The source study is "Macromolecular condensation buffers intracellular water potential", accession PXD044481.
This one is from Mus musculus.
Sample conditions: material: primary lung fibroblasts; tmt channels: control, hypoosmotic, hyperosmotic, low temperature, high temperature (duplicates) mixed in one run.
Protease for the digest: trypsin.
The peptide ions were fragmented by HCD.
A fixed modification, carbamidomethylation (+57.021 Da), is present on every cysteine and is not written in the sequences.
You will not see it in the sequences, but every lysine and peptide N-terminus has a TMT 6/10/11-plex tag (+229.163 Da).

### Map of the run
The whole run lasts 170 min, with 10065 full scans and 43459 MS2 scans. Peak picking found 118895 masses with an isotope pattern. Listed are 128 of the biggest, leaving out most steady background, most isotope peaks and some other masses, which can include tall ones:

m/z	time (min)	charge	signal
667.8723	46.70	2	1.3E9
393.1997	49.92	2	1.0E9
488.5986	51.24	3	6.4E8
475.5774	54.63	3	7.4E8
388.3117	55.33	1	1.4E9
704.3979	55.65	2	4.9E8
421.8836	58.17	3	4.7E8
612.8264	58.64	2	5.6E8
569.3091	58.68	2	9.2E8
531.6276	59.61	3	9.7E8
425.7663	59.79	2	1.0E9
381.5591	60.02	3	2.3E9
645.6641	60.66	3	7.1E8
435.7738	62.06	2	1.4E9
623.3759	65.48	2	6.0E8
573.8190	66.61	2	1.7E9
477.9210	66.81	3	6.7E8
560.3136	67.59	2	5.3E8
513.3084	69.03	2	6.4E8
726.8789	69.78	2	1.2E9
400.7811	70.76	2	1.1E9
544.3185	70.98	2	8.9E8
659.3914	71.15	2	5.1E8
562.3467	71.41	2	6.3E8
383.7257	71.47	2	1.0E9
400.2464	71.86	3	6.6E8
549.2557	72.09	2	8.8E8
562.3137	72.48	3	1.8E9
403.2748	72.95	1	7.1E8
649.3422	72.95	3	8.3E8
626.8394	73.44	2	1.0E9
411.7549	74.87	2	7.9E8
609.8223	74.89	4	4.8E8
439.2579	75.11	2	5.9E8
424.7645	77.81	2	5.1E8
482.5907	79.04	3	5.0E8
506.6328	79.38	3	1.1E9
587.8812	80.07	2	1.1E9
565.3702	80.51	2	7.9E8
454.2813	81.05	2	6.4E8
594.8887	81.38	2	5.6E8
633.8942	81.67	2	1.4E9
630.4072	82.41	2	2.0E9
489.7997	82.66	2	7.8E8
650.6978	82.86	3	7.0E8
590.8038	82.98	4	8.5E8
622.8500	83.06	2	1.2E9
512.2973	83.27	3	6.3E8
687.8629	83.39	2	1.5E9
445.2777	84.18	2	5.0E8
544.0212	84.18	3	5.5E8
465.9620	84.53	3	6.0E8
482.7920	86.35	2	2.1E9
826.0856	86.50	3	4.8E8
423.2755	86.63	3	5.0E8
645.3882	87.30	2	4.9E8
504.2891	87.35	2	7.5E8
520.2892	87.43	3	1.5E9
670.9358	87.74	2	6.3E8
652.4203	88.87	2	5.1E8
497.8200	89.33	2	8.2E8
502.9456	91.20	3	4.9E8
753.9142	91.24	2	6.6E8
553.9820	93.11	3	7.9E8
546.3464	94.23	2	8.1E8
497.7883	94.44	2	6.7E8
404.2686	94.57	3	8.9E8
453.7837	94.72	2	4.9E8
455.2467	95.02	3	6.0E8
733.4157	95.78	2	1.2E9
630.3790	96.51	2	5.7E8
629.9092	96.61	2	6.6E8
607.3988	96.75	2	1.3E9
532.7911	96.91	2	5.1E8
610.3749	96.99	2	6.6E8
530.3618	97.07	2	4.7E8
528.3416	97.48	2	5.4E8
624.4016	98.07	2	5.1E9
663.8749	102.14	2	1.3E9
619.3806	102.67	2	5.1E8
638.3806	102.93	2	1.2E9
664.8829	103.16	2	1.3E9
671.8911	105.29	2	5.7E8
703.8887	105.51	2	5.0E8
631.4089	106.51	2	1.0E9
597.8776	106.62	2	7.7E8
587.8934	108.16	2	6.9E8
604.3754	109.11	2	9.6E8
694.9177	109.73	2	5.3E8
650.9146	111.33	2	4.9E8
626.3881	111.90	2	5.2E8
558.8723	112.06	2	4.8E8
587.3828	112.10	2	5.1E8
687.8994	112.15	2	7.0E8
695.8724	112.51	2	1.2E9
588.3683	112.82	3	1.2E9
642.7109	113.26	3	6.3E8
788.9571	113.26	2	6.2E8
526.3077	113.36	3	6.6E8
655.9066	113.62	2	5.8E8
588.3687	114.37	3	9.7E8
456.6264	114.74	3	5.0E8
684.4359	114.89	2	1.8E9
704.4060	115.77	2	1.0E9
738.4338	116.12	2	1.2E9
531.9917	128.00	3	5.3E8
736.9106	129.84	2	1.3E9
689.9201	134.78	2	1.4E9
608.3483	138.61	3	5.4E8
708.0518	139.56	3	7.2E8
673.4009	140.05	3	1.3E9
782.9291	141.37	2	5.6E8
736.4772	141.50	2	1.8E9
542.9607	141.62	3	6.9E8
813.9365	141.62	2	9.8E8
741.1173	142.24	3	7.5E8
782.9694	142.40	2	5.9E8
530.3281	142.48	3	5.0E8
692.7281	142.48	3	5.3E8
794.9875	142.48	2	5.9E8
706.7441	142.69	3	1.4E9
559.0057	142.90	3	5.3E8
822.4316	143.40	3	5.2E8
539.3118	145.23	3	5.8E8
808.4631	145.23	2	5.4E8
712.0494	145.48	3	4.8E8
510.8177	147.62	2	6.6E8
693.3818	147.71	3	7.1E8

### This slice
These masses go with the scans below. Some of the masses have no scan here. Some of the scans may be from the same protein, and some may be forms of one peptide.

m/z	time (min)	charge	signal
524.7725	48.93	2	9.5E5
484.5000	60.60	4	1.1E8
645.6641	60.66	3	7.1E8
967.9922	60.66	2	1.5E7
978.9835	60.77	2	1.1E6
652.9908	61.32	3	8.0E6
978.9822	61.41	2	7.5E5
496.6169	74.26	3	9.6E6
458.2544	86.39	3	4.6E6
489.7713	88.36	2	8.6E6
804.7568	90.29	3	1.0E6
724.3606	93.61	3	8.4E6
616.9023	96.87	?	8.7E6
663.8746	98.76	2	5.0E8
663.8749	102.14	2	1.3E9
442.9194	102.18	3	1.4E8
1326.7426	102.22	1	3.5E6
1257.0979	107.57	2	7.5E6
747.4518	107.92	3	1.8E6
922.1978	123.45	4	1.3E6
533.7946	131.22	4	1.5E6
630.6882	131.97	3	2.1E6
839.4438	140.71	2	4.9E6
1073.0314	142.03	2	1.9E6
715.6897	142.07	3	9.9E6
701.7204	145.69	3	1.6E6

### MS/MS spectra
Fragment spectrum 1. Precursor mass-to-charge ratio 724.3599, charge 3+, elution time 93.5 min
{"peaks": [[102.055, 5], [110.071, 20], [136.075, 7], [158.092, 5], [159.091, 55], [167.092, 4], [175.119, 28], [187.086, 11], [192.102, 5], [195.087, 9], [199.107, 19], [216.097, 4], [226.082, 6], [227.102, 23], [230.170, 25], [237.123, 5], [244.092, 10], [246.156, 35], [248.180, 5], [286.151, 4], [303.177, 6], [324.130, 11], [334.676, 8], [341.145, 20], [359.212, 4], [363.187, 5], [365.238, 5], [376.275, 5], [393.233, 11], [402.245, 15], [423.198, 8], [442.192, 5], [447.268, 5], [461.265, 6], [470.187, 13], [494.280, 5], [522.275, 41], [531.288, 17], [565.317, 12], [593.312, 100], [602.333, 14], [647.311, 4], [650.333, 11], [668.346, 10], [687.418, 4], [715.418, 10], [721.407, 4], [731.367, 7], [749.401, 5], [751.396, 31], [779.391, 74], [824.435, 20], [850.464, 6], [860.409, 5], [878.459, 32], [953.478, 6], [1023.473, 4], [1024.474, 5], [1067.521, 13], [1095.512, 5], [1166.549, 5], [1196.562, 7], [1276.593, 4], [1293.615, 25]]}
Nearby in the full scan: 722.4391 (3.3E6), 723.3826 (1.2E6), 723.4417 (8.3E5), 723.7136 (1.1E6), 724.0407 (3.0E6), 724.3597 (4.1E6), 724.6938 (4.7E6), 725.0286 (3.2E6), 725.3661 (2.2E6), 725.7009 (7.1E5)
ID: YEAWVPENEVGHEVQR (99%)
Ions assigned:
immonium E: 102.055
immonium H: 110.071
immonium Y: 136.075
y1-NH3: 158.092
immonium W: 159.091
int(GH-CO): 167.092
y1: 175.119
int(GH): 195.087
int(PE-CO): 199.107
int(EN-CO): 216.097
int(EN-H2O): 226.082
int(PE): 227.102
tag ion: 230.170
int(EN): 244.092
y2-NH3: 286.151
y2: 303.177
int(GHE): 324.130
y5++: 334.676
int(PEN): 341.145
y6++: 363.187
a1: 365.238
b1: 393.233
y3: 402.245
int(EVGH): 423.198
int(PENE): 470.187
a2: 494.280
b2: 522.275
y4: 531.288
a3: 565.317
b3: 593.312
y11++: 647.311
y5-H2O: 650.333
y5: 668.346
a4: 751.396
b4: 779.391
y7: 824.435
a5: 850.464
b5: 878.459
y8: 953.478
y9: 1067.521
y10: 1196.562
y11-NH3: 1276.593
y11: 1293.615

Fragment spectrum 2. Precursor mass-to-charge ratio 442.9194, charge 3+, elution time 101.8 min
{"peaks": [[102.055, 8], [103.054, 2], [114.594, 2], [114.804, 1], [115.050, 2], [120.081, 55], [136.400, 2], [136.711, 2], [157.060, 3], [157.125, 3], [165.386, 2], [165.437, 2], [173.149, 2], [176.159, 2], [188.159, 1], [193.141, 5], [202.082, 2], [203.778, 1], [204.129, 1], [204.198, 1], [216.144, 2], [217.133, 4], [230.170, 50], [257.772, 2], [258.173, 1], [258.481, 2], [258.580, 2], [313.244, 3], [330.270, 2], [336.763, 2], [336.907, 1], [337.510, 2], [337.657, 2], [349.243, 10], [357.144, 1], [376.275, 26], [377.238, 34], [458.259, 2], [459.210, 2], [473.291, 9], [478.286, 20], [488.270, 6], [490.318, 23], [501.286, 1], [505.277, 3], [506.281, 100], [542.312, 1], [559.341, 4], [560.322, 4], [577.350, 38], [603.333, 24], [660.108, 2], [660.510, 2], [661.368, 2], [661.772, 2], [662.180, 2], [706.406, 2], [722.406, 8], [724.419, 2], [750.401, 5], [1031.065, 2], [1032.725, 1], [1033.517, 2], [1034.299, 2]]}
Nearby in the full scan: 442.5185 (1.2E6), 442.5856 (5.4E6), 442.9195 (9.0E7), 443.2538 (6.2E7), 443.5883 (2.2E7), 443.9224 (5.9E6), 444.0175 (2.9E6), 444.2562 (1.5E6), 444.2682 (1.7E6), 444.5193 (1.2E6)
ID: FEPFSNK (99%)
Ions assigned:
immonium E: 102.055
immonium F: 120.081
int(SN): 202.082
tag ion: 230.170
a1: 349.243
y1: 376.275
b1: 377.238
y2-NH3: 473.291
a2: 478.286
b2-H2O: 488.270
y2: 490.318
b2: 506.281
y3-H2O: 559.341
y3-NH3: 560.322
y3: 577.350
b3: 603.333
y4-H2O: 706.406
a4: 722.406
y4: 724.419
b4: 750.401

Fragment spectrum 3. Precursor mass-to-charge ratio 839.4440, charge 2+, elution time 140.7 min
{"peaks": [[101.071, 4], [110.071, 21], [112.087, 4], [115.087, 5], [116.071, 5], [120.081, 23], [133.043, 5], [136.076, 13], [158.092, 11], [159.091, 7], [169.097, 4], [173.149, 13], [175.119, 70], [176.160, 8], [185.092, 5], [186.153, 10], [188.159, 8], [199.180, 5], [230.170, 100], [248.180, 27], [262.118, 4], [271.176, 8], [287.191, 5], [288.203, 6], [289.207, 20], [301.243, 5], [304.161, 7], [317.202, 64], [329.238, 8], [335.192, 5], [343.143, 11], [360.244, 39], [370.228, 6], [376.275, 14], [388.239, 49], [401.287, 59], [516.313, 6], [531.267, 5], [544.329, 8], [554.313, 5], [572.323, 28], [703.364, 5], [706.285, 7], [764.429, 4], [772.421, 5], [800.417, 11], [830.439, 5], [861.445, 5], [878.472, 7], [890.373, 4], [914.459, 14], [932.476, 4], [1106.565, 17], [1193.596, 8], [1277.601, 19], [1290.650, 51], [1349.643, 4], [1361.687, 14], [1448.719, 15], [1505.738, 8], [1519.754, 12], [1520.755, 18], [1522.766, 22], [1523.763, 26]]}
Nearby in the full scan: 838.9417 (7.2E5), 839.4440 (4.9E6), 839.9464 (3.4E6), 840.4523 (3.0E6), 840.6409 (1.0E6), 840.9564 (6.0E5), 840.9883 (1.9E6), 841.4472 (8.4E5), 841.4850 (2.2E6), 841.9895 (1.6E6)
ID: SAPSPMNFTDLLR (99%)
Ions assigned:
immonium R-NH3: 112.087
immonium F: 120.081
y1-NH3: 158.092
int(AP): 169.097
y1: 175.119
int(PS): 185.092
tag ion: 230.170
int(NF): 262.118
y2-NH3: 271.176
y2: 288.203
a1: 289.207
b1: 317.202
int(PMN): 343.143
a2: 360.244
b2-H2O: 370.228
b2: 388.239
y3: 401.287
y4: 516.313
a4: 544.329
b4-H2O: 554.313
b4: 572.323
int(PMNFTD): 706.285
y6: 764.429
a6: 772.421
b6: 800.417
precursor-H2O++: 830.439
y7-NH3: 861.445
y7: 878.472
b7: 914.459
y9: 1106.565
y10: 1193.596
b10: 1277.601
y11: 1290.650
y12: 1361.687

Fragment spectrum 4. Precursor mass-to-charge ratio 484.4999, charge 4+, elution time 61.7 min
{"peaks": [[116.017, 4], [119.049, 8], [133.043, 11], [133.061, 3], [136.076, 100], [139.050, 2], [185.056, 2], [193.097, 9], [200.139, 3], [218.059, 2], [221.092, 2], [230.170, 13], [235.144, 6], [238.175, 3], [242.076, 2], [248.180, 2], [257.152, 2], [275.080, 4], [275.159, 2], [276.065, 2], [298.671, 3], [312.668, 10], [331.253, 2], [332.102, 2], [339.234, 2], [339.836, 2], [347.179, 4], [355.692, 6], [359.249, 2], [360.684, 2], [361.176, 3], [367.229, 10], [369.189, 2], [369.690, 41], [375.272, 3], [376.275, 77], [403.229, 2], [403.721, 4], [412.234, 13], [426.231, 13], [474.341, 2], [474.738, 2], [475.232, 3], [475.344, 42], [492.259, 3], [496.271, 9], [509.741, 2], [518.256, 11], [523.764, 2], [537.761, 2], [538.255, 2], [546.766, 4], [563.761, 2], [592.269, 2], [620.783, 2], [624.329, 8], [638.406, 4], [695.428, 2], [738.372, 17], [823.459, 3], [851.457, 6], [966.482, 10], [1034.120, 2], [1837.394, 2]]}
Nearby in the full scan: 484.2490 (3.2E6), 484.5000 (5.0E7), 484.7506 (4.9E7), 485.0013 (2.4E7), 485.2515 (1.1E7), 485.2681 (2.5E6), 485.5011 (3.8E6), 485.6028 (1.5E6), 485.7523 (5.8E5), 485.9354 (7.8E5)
ID: HEQNIDCGGGYVK (99%)
Ions assigned:
immonium C(cam): 133.043
immonium Y: 136.076
int(GY-CO): 193.097
int(CG): 218.059
int(GY): 221.092
tag ion: 230.170
y2++: 238.175
int(CGG): 275.080
int(DC): 276.065
b3++: 312.668
int(CGGG): 332.102
a1: 339.234
y1-NH3: 359.249
b4-H2O++: 360.684
b4-NH3++: 361.176
b1: 367.229
b4++: 369.690
y1: 376.275
b5++: 426.231
b6-H2O++: 474.738
b6-NH3++: 475.232
y2: 475.344
b2: 496.271
b7++: 563.761
b8++: 592.269
b9++: 620.783
b3: 624.329
y3: 638.406
y4: 695.428
b4: 738.372
a5: 823.459
b5: 851.457
b6: 966.482

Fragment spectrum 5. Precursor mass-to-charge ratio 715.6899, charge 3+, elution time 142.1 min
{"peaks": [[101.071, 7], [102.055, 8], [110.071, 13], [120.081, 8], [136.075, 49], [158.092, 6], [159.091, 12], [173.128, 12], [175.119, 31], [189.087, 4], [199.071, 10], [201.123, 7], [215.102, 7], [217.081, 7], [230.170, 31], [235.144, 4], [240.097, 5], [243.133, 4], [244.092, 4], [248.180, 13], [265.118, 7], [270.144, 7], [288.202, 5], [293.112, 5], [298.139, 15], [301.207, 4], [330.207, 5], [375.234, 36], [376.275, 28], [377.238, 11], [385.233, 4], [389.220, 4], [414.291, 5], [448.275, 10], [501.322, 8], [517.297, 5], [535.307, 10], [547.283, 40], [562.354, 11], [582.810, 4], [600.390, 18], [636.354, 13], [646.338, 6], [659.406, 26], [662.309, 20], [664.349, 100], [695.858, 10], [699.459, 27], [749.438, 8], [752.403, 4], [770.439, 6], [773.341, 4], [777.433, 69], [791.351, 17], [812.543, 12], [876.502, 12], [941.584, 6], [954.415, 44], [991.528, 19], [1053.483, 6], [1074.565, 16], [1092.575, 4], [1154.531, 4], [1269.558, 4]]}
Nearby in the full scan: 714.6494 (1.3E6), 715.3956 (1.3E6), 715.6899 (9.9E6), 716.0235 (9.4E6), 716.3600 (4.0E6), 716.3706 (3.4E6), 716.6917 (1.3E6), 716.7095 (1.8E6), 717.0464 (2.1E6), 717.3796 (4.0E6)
ID: FASEIVDTVYEDGDSIR (99%)
Ions assigned:
immonium E: 102.055
immonium F: 120.081
immonium Y: 136.075
y1-NH3: 158.092
int(TV-CO): 173.128
y1: 175.119
int(SE-CO): 189.087
int(SE-H2O): 199.071
int(TV): 201.123
int(VD): 215.102
int(SE): 217.081
tag ion: 230.170
int(EI): 243.133
int(YE-CO): 265.118
y2: 288.202
int(YE): 293.112
y3: 375.234
b1: 377.238
b2: 448.275
b3-H2O: 517.297
b3: 535.307
y5: 547.283
a4: 636.354
b4-H2O: 646.338
y6: 662.309
b4: 664.349
a5: 749.438
y7-H2O: 773.341
b5: 777.433
y7: 791.351
b6: 876.502
y8: 954.415
b7: 991.528
y9: 1053.483
b8-H2O: 1074.565
b8: 1092.575
y10: 1154.531
y11: 1269.558

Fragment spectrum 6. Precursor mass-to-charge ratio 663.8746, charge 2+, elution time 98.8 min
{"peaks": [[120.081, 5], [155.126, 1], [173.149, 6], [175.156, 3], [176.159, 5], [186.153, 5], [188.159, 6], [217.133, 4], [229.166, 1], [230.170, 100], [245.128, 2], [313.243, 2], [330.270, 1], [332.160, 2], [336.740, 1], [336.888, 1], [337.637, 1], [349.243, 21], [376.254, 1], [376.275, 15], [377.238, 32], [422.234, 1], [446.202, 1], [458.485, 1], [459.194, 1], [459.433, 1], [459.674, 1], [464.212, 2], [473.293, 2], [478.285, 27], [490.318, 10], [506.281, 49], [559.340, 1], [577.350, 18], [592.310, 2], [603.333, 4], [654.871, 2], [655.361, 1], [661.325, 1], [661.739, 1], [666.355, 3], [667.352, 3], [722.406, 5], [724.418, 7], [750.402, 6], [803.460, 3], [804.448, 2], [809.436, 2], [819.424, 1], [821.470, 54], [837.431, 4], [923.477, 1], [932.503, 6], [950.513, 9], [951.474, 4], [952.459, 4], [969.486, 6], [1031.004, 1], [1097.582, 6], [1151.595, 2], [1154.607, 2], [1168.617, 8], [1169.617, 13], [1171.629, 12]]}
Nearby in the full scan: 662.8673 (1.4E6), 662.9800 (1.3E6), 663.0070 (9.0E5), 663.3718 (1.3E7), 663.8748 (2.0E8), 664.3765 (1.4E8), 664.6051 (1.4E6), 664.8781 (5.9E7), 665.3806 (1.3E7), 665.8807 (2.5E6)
The same neutral mass as scan 2, in a different charge state, but 3 min earlier. The peaks in common include that scan's b1, b2, b3, b4, y1, y2, y3 and y4.
ID: FEPFSNK (99%)
Ions assigned:
immonium F: 120.081
int(PF-CO): 217.133
tag ion: 230.170
int(PF): 245.128
int(PFS): 332.160
a1: 349.243
y1: 376.275
b1: 377.238
int(PFSN): 446.202
y2-NH3: 473.293
a2: 478.285
y2: 490.318
b2: 506.281
y3-H2O: 559.340
y3: 577.350
b3: 603.333
precursor-H2O++: 654.871
precursor-NH3++: 655.361
a4: 722.406
y4: 724.418
b4: 750.402
y5-H2O: 803.460
y5-NH3: 804.448
a5: 809.436
b5-H2O: 819.424
y5: 821.470
b5: 837.431
a6: 923.477
y6-H2O: 932.503
y6: 950.513
b6: 951.474

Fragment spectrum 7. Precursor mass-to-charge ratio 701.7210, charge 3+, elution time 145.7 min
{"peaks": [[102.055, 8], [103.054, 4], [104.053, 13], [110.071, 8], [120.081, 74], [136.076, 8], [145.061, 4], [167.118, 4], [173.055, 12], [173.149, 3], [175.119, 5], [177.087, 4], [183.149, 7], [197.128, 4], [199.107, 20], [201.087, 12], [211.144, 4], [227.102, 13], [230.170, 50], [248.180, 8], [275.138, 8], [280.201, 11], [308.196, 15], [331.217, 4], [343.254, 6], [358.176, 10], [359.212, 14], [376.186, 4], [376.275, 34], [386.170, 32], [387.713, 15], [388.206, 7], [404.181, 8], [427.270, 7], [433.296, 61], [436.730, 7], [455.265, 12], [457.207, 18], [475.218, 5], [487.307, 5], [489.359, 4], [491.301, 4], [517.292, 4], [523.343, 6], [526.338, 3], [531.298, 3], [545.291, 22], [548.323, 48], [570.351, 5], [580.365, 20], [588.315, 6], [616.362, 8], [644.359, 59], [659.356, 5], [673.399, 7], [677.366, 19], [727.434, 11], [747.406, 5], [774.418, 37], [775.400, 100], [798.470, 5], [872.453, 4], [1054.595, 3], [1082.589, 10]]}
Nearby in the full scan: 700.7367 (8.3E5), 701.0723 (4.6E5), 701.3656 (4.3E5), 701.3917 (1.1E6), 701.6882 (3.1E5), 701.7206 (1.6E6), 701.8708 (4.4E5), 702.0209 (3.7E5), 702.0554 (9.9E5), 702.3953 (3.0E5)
ID: EWVMPPIFVPEN[Deamidated]GK with an M+1 precursor (90%)
Ions assigned:
immonium E: 102.055
immonium M: 104.053
immonium F: 120.081
int(N[Deamidated]G-CO): 145.061
int(N[Deamidated]G): 173.055
int(PI-CO): 183.149
int(VP): 197.128
int(PE-CO): 199.107
int(PI): 211.144
int(PE): 227.102
tag ion: 230.170
int(PPI): 308.196
a1: 331.217
b1: 359.212
y1: 376.275
y5++: 387.713
y2: 433.296
int(PPIF): 455.265
a2: 517.292
y3-NH3: 531.298
b2: 545.291
y3: 548.323
a3: 616.362
b3: 644.359
y4-H2O: 659.356
y4: 677.366
a4: 747.406
y5: 774.418
b4: 775.400
b5: 872.453
a7: 1054.595
b7: 1082.589

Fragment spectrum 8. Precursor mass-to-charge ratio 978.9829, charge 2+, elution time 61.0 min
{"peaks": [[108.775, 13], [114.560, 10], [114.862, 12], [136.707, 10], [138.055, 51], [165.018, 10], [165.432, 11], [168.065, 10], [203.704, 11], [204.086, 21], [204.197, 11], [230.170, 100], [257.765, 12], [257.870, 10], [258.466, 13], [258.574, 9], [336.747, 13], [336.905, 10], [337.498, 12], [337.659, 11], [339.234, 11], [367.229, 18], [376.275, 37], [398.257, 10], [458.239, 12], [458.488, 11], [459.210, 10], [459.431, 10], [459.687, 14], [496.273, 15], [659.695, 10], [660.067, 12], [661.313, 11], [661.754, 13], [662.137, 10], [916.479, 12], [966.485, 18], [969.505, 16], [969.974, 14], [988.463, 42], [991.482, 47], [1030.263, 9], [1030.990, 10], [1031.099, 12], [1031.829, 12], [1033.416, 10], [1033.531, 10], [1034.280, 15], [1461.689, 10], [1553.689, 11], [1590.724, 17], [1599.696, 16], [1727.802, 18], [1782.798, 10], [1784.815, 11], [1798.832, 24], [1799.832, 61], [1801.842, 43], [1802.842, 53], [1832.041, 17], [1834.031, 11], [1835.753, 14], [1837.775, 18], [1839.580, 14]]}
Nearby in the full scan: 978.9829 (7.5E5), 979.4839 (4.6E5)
ID: HEQNIDCGGGYVK with a sodium ion in place of a proton (+21.982 Da) (unlocalised) (40%)
Ions assigned:
tag ion: 230.170
a1: 339.234
b1: 367.229
y1: 376.275
b2: 496.273
y7: 969.505
precursor-H2O++: 969.974
b6: 988.463
y11: 1461.689
y12: 1590.724

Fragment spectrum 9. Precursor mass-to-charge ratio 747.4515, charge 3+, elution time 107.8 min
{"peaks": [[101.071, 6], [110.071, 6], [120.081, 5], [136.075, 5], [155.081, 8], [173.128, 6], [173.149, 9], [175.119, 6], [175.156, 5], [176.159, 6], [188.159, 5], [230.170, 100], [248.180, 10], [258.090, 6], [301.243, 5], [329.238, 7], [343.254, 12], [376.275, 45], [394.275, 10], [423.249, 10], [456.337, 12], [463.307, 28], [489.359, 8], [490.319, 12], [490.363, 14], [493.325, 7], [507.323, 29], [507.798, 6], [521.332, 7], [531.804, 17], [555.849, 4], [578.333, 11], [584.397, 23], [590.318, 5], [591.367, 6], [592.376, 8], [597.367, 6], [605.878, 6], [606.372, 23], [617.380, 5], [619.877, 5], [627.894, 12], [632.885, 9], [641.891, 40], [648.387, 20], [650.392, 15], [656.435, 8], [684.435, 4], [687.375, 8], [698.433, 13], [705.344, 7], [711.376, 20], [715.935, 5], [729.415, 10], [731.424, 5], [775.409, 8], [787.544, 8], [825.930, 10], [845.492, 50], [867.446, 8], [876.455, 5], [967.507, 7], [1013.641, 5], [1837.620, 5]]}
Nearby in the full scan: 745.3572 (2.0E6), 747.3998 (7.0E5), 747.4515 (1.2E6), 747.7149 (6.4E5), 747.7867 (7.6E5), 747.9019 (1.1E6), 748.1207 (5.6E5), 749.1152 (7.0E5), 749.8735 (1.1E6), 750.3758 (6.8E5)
ID: VTKPEPTALPGLDSK (99%)
Ions assigned:
tag ion: 230.170
a1: 301.243
b1: 329.238
y1: 376.275
b3++: 394.275
y6++: 423.249
y2: 463.307
b5++: 507.323
b6++: 555.849
y3: 578.333
b7-H2O++: 597.367
b7++: 606.372
b8-H2O++: 632.885
b8++: 641.891
b9++: 698.433
b3: 787.544
y6: 845.492
b5: 1013.641

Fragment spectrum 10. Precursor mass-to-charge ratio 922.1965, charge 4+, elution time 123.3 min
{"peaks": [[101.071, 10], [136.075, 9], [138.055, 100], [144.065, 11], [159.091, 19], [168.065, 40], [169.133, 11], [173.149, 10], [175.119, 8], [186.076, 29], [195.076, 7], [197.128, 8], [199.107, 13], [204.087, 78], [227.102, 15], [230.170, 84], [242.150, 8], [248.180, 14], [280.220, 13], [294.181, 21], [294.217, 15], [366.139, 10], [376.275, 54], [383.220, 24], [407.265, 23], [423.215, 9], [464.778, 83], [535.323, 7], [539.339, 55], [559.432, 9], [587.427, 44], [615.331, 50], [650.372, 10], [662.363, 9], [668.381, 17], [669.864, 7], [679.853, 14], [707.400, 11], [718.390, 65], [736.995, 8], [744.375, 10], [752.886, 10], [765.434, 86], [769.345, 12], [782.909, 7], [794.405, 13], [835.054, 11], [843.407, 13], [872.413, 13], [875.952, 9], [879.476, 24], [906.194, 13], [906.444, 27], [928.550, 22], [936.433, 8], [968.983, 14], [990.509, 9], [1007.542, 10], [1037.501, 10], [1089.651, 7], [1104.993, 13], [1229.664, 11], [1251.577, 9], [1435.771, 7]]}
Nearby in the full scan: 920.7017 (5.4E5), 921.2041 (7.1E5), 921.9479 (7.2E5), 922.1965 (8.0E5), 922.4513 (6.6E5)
ID: no reliable match

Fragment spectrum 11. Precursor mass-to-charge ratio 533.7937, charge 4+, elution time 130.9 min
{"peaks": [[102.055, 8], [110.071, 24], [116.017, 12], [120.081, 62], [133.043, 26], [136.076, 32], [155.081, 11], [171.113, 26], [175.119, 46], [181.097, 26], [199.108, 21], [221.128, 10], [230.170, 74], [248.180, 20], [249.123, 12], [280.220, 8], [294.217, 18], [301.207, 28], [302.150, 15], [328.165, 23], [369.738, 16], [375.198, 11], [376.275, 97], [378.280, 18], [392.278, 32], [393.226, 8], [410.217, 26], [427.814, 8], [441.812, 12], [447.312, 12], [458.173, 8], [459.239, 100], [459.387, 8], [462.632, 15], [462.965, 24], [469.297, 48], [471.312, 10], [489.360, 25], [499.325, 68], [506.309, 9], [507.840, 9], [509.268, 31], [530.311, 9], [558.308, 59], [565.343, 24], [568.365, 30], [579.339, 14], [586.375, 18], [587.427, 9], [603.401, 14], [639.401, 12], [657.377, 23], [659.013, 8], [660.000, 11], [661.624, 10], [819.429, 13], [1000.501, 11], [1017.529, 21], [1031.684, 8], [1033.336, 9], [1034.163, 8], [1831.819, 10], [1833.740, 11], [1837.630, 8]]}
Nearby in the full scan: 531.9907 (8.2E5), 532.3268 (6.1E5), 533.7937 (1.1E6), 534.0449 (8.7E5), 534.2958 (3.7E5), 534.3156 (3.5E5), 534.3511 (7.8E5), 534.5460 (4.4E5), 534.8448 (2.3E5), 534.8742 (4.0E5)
ID: NDVVPTFIPTPMYRPR (85%)
Ions assigned:
immonium F: 120.081
immonium Y: 136.076
y1: 175.119
tag ion: 230.170
y6++: 410.217
b2: 459.239
y8++: 509.268
a3: 530.311
b3: 558.308
b4: 657.377
y6: 819.429
y8-NH3: 1000.501
y8: 1017.529

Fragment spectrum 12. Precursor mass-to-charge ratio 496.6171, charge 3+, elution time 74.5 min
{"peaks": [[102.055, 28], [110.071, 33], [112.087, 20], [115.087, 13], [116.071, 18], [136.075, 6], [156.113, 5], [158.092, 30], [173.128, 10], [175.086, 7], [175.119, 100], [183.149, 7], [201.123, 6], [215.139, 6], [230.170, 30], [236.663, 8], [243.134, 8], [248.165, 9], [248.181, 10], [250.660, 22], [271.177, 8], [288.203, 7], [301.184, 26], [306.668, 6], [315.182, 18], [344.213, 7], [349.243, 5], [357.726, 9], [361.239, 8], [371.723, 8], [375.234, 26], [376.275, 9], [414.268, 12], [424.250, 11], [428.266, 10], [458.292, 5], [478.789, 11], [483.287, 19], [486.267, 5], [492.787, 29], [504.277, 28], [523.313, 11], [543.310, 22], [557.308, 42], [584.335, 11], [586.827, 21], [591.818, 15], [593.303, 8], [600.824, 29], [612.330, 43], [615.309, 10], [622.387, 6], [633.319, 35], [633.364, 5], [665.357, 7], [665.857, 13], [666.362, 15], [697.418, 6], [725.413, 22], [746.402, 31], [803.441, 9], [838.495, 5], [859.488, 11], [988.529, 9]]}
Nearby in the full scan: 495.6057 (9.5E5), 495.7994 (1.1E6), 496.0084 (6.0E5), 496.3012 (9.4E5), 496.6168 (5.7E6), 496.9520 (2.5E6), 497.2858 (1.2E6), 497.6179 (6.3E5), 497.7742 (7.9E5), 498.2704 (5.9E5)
ID: NREILEESLR (99%)
Ions assigned:
immonium E: 102.055
immonium R-NH3: 112.087
y1-NH3: 158.092
int(SL-CO): 173.128
y1: 175.119
int(SL): 201.123
int(EI-CO): 215.139
tag ion: 230.170
int(EI): 243.134
b2++: 250.660
y2-NH3: 271.177
y2: 288.203
b3-NH3++: 306.668
b3++: 315.182
b1: 344.213
b4++: 371.723
y3: 375.234
b5++: 428.266
b2-NH3: 483.287
y4-H2O: 486.267
b6++: 492.787
y4: 504.277
b7++: 557.308
b8-H2O++: 591.818
b8++: 600.824
b3-NH3: 612.330
y5-H2O: 615.309
y5: 633.319
b4-NH3: 725.413
y6: 746.402
b5-NH3: 838.495
y7: 859.488
y8: 988.529

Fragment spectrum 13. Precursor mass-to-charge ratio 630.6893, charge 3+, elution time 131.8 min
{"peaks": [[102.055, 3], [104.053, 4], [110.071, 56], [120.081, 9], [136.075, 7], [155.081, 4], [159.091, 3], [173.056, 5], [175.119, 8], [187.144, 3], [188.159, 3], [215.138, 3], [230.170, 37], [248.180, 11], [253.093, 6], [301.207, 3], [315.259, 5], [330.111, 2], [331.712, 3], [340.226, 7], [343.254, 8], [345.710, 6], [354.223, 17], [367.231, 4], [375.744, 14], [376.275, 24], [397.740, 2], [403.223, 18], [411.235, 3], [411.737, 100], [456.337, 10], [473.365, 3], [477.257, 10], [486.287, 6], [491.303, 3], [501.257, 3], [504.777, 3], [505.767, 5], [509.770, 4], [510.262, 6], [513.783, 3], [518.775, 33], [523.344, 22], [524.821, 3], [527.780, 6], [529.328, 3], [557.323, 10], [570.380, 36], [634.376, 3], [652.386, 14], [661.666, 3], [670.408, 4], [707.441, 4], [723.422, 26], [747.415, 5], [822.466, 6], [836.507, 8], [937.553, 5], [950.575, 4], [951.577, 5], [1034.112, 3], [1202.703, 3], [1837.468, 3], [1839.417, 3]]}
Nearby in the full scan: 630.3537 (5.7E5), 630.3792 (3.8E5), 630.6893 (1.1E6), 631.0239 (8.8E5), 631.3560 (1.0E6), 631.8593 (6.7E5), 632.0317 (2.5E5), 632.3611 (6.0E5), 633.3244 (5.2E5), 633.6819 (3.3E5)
ID: ILNHDMTLAEFK (99%)
Ions assigned:
immonium E: 102.055
immonium M: 104.053
immonium H: 110.071
immonium F: 120.081
int(TL-CO): 187.144
int(TL): 215.138
tag ion: 230.170
int(HD): 253.093
a1: 315.259
b1: 343.254
b4-NH3++: 345.710
b4++: 354.223
y1: 376.275
b5-NH3++: 403.223
b5++: 411.737
b2: 456.337
b6++: 477.257
b7-H2O++: 518.775
y2: 523.344
b7++: 527.780
b3: 570.380
y3-H2O: 634.376
y3: 652.386
b4: 707.441
y4: 723.422
b5: 822.466
y5: 836.507
y6: 937.553

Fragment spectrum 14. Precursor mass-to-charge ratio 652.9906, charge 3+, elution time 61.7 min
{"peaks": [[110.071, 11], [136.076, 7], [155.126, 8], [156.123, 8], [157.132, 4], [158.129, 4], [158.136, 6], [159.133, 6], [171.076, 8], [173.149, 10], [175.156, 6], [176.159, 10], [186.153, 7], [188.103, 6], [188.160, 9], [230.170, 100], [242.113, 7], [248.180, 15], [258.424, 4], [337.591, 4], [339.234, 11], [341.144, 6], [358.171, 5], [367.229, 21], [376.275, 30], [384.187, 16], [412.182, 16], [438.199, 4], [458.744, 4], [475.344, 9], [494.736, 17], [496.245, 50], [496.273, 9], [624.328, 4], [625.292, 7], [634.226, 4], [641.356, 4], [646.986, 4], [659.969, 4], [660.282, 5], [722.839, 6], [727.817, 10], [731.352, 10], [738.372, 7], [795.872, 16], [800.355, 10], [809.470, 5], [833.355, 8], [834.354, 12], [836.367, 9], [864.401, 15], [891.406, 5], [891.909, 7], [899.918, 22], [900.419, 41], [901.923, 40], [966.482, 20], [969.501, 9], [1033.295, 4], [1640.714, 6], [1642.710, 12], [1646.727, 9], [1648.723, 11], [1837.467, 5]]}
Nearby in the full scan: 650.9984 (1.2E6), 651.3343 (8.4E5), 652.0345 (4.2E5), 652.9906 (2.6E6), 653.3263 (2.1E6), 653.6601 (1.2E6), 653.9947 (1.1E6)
Relative to scan 4, this peptide measures about 21.98 Da heavier. Recurring here: that scan's b1, b2, b3, b4, y1 and y2.
ID: HEQNIDCGGGYVK plus a sodium ion in place of a proton (+21.982 Da), site not determined (90%)
Ions assigned:
immonium H: 110.071
immonium Y: 136.076
tag ion: 230.170
a1: 339.234
b1: 367.229
y1: 376.275
y2: 475.344
b6++: 494.736
b2: 496.273
b3: 624.328
precursor-H2O+++: 646.986
b10++: 660.282
y11-NH3++: 722.839
y11++: 731.352
b4: 738.372
y12++: 795.872
y6: 809.470
y7: 969.501

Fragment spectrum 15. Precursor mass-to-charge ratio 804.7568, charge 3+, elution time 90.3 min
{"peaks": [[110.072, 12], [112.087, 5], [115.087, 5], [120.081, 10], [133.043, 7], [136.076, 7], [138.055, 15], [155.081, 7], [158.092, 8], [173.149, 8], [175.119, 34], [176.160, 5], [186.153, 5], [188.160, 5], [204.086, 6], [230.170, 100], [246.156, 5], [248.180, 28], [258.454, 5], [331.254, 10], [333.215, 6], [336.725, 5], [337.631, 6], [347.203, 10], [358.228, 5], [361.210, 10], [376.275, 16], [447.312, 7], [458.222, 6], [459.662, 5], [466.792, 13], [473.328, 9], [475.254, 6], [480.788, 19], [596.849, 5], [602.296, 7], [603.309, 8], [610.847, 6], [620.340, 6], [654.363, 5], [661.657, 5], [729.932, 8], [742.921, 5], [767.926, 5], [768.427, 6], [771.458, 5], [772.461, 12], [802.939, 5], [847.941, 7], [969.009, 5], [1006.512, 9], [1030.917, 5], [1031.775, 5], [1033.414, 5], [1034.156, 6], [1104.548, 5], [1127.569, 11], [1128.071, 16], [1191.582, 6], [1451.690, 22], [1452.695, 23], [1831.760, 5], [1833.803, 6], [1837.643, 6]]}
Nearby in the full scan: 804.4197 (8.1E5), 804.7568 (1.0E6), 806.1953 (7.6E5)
ID: MNQKPYSGGLCLQETAR with an M+1 precursor (99%)
Ions assigned:
immonium R-NH3: 112.087
immonium C(cam): 133.043
immonium Y: 136.076
y1-NH3: 158.092
y1: 175.119
tag ion: 230.170
y2: 246.156
a1: 333.215
y3: 347.203
b1: 361.210
b2-NH3: 458.222
b2: 475.254
b4++: 480.788
b3: 603.309
b6++: 610.847
b7++: 654.363
b10++: 767.926
b10++ iso1: 768.427
b11++: 847.941
y15++: 969.009
y10: 1104.548
y11: 1191.582
y13: 1451.690
y13 iso1: 1452.695

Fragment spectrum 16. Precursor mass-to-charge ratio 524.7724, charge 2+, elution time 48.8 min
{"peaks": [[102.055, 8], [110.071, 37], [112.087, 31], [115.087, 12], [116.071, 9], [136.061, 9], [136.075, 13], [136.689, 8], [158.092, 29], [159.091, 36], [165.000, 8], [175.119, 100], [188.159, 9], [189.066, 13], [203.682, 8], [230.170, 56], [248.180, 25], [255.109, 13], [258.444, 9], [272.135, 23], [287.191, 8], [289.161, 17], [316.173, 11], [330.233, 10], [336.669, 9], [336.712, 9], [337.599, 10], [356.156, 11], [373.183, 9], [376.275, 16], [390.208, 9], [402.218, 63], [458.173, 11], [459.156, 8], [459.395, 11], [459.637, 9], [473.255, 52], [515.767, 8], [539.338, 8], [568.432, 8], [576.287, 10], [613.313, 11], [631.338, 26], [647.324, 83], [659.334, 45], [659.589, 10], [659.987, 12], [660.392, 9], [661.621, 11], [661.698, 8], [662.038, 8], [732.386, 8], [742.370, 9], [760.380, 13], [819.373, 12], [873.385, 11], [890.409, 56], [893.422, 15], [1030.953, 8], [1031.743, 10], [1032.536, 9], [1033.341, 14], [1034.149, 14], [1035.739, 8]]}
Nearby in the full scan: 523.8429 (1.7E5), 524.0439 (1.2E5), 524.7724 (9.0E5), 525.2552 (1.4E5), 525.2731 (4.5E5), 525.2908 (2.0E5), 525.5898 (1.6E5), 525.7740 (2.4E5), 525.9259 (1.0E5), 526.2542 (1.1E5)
ID: GDAWTNR (99%)
Ions assigned:
immonium R-NH3: 112.087
y1-NH3: 158.092
immonium W: 159.091
y1: 175.119
tag ion: 230.170
y2-NH3: 272.135
b1: 287.191
y2: 289.161
y3-NH3: 373.183
y3: 390.208
b2: 402.218
b3: 473.255
precursor-H2O++: 515.767
y4: 576.287
a4: 631.338
y5: 647.324
b4: 659.334
a5: 732.386
b5-H2O: 742.370
b5: 760.380

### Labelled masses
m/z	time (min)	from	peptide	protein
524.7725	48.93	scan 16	GDAWTNR	Calr
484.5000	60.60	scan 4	HEQNIDCGGGYVK	Calr
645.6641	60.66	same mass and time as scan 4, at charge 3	HEQNIDCGGGYVK	Calr
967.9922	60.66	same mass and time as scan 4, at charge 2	HEQNIDCGGGYVK	Calr
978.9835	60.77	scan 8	HEQNIDCGGGYVK plus a sodium ion in place of a proton (+21.982 Da), site not determined (only a guess)	Calr, if the peptide is right
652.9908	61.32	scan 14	HEQNIDCGGGYVK, carrying a sodium ion in place of a proton (+21.982 Da) at an undetermined site	Calr
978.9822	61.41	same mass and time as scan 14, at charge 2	HEQNIDCGGGYVK plus a sodium ion in place of a proton (+21.982 Da), site not determined	Calr
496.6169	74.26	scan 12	NREILEESLR	Pdcd6ip
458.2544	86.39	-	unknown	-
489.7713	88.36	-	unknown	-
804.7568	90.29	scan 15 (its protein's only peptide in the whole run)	MNQKPYSGGLCLQETAR with an M+1 precursor	Fam53c (rests on one peptide)
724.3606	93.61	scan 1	YEAWVPENEVGHEVQR	Cdh3
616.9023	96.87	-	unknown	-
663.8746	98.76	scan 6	FEPFSNK	Calr
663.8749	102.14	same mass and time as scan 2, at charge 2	FEPFSNK	Calr
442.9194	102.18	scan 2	FEPFSNK	Calr
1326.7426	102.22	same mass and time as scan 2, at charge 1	FEPFSNK	Calr
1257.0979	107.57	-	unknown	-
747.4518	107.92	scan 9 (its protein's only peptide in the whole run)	VTKPEPTALPGLDSK	Herc2 (rests on one peptide)
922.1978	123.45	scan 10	unknown	-
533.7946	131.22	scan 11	NDVVPTFIPTPMYRPR	Cdh3
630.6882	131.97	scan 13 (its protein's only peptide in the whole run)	ILNHDMTLAEFK	Cox15 (rests on one peptide)
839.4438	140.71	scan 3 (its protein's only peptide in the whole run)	SAPSPMNFTDLLR	Spty2d1 (rests on one peptide)
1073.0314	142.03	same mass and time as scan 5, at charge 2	FASEIVDTVYEDGDSIR	Col6a3
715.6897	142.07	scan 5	FASEIVDTVYEDGDSIR	Col6a3
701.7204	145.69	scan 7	EWVMPPIFVPEN[Deamidated]GK with an M+1 precursor	Cdh3

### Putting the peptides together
- Scans 1, 7 and 11: 3 peptides of Cadherin-3 (Cdh3, P10287). These scans cover residues 100-113, 325-340 and 725-740 of its 822 residues.
- Scans 2, 4, 6, 14 and 16: 3 peptides of Calreticulin (Calr, P14211). These scans cover residues 30-36, 81-87 and 99-111 of its 416 residues. Scan 8 may belong here too.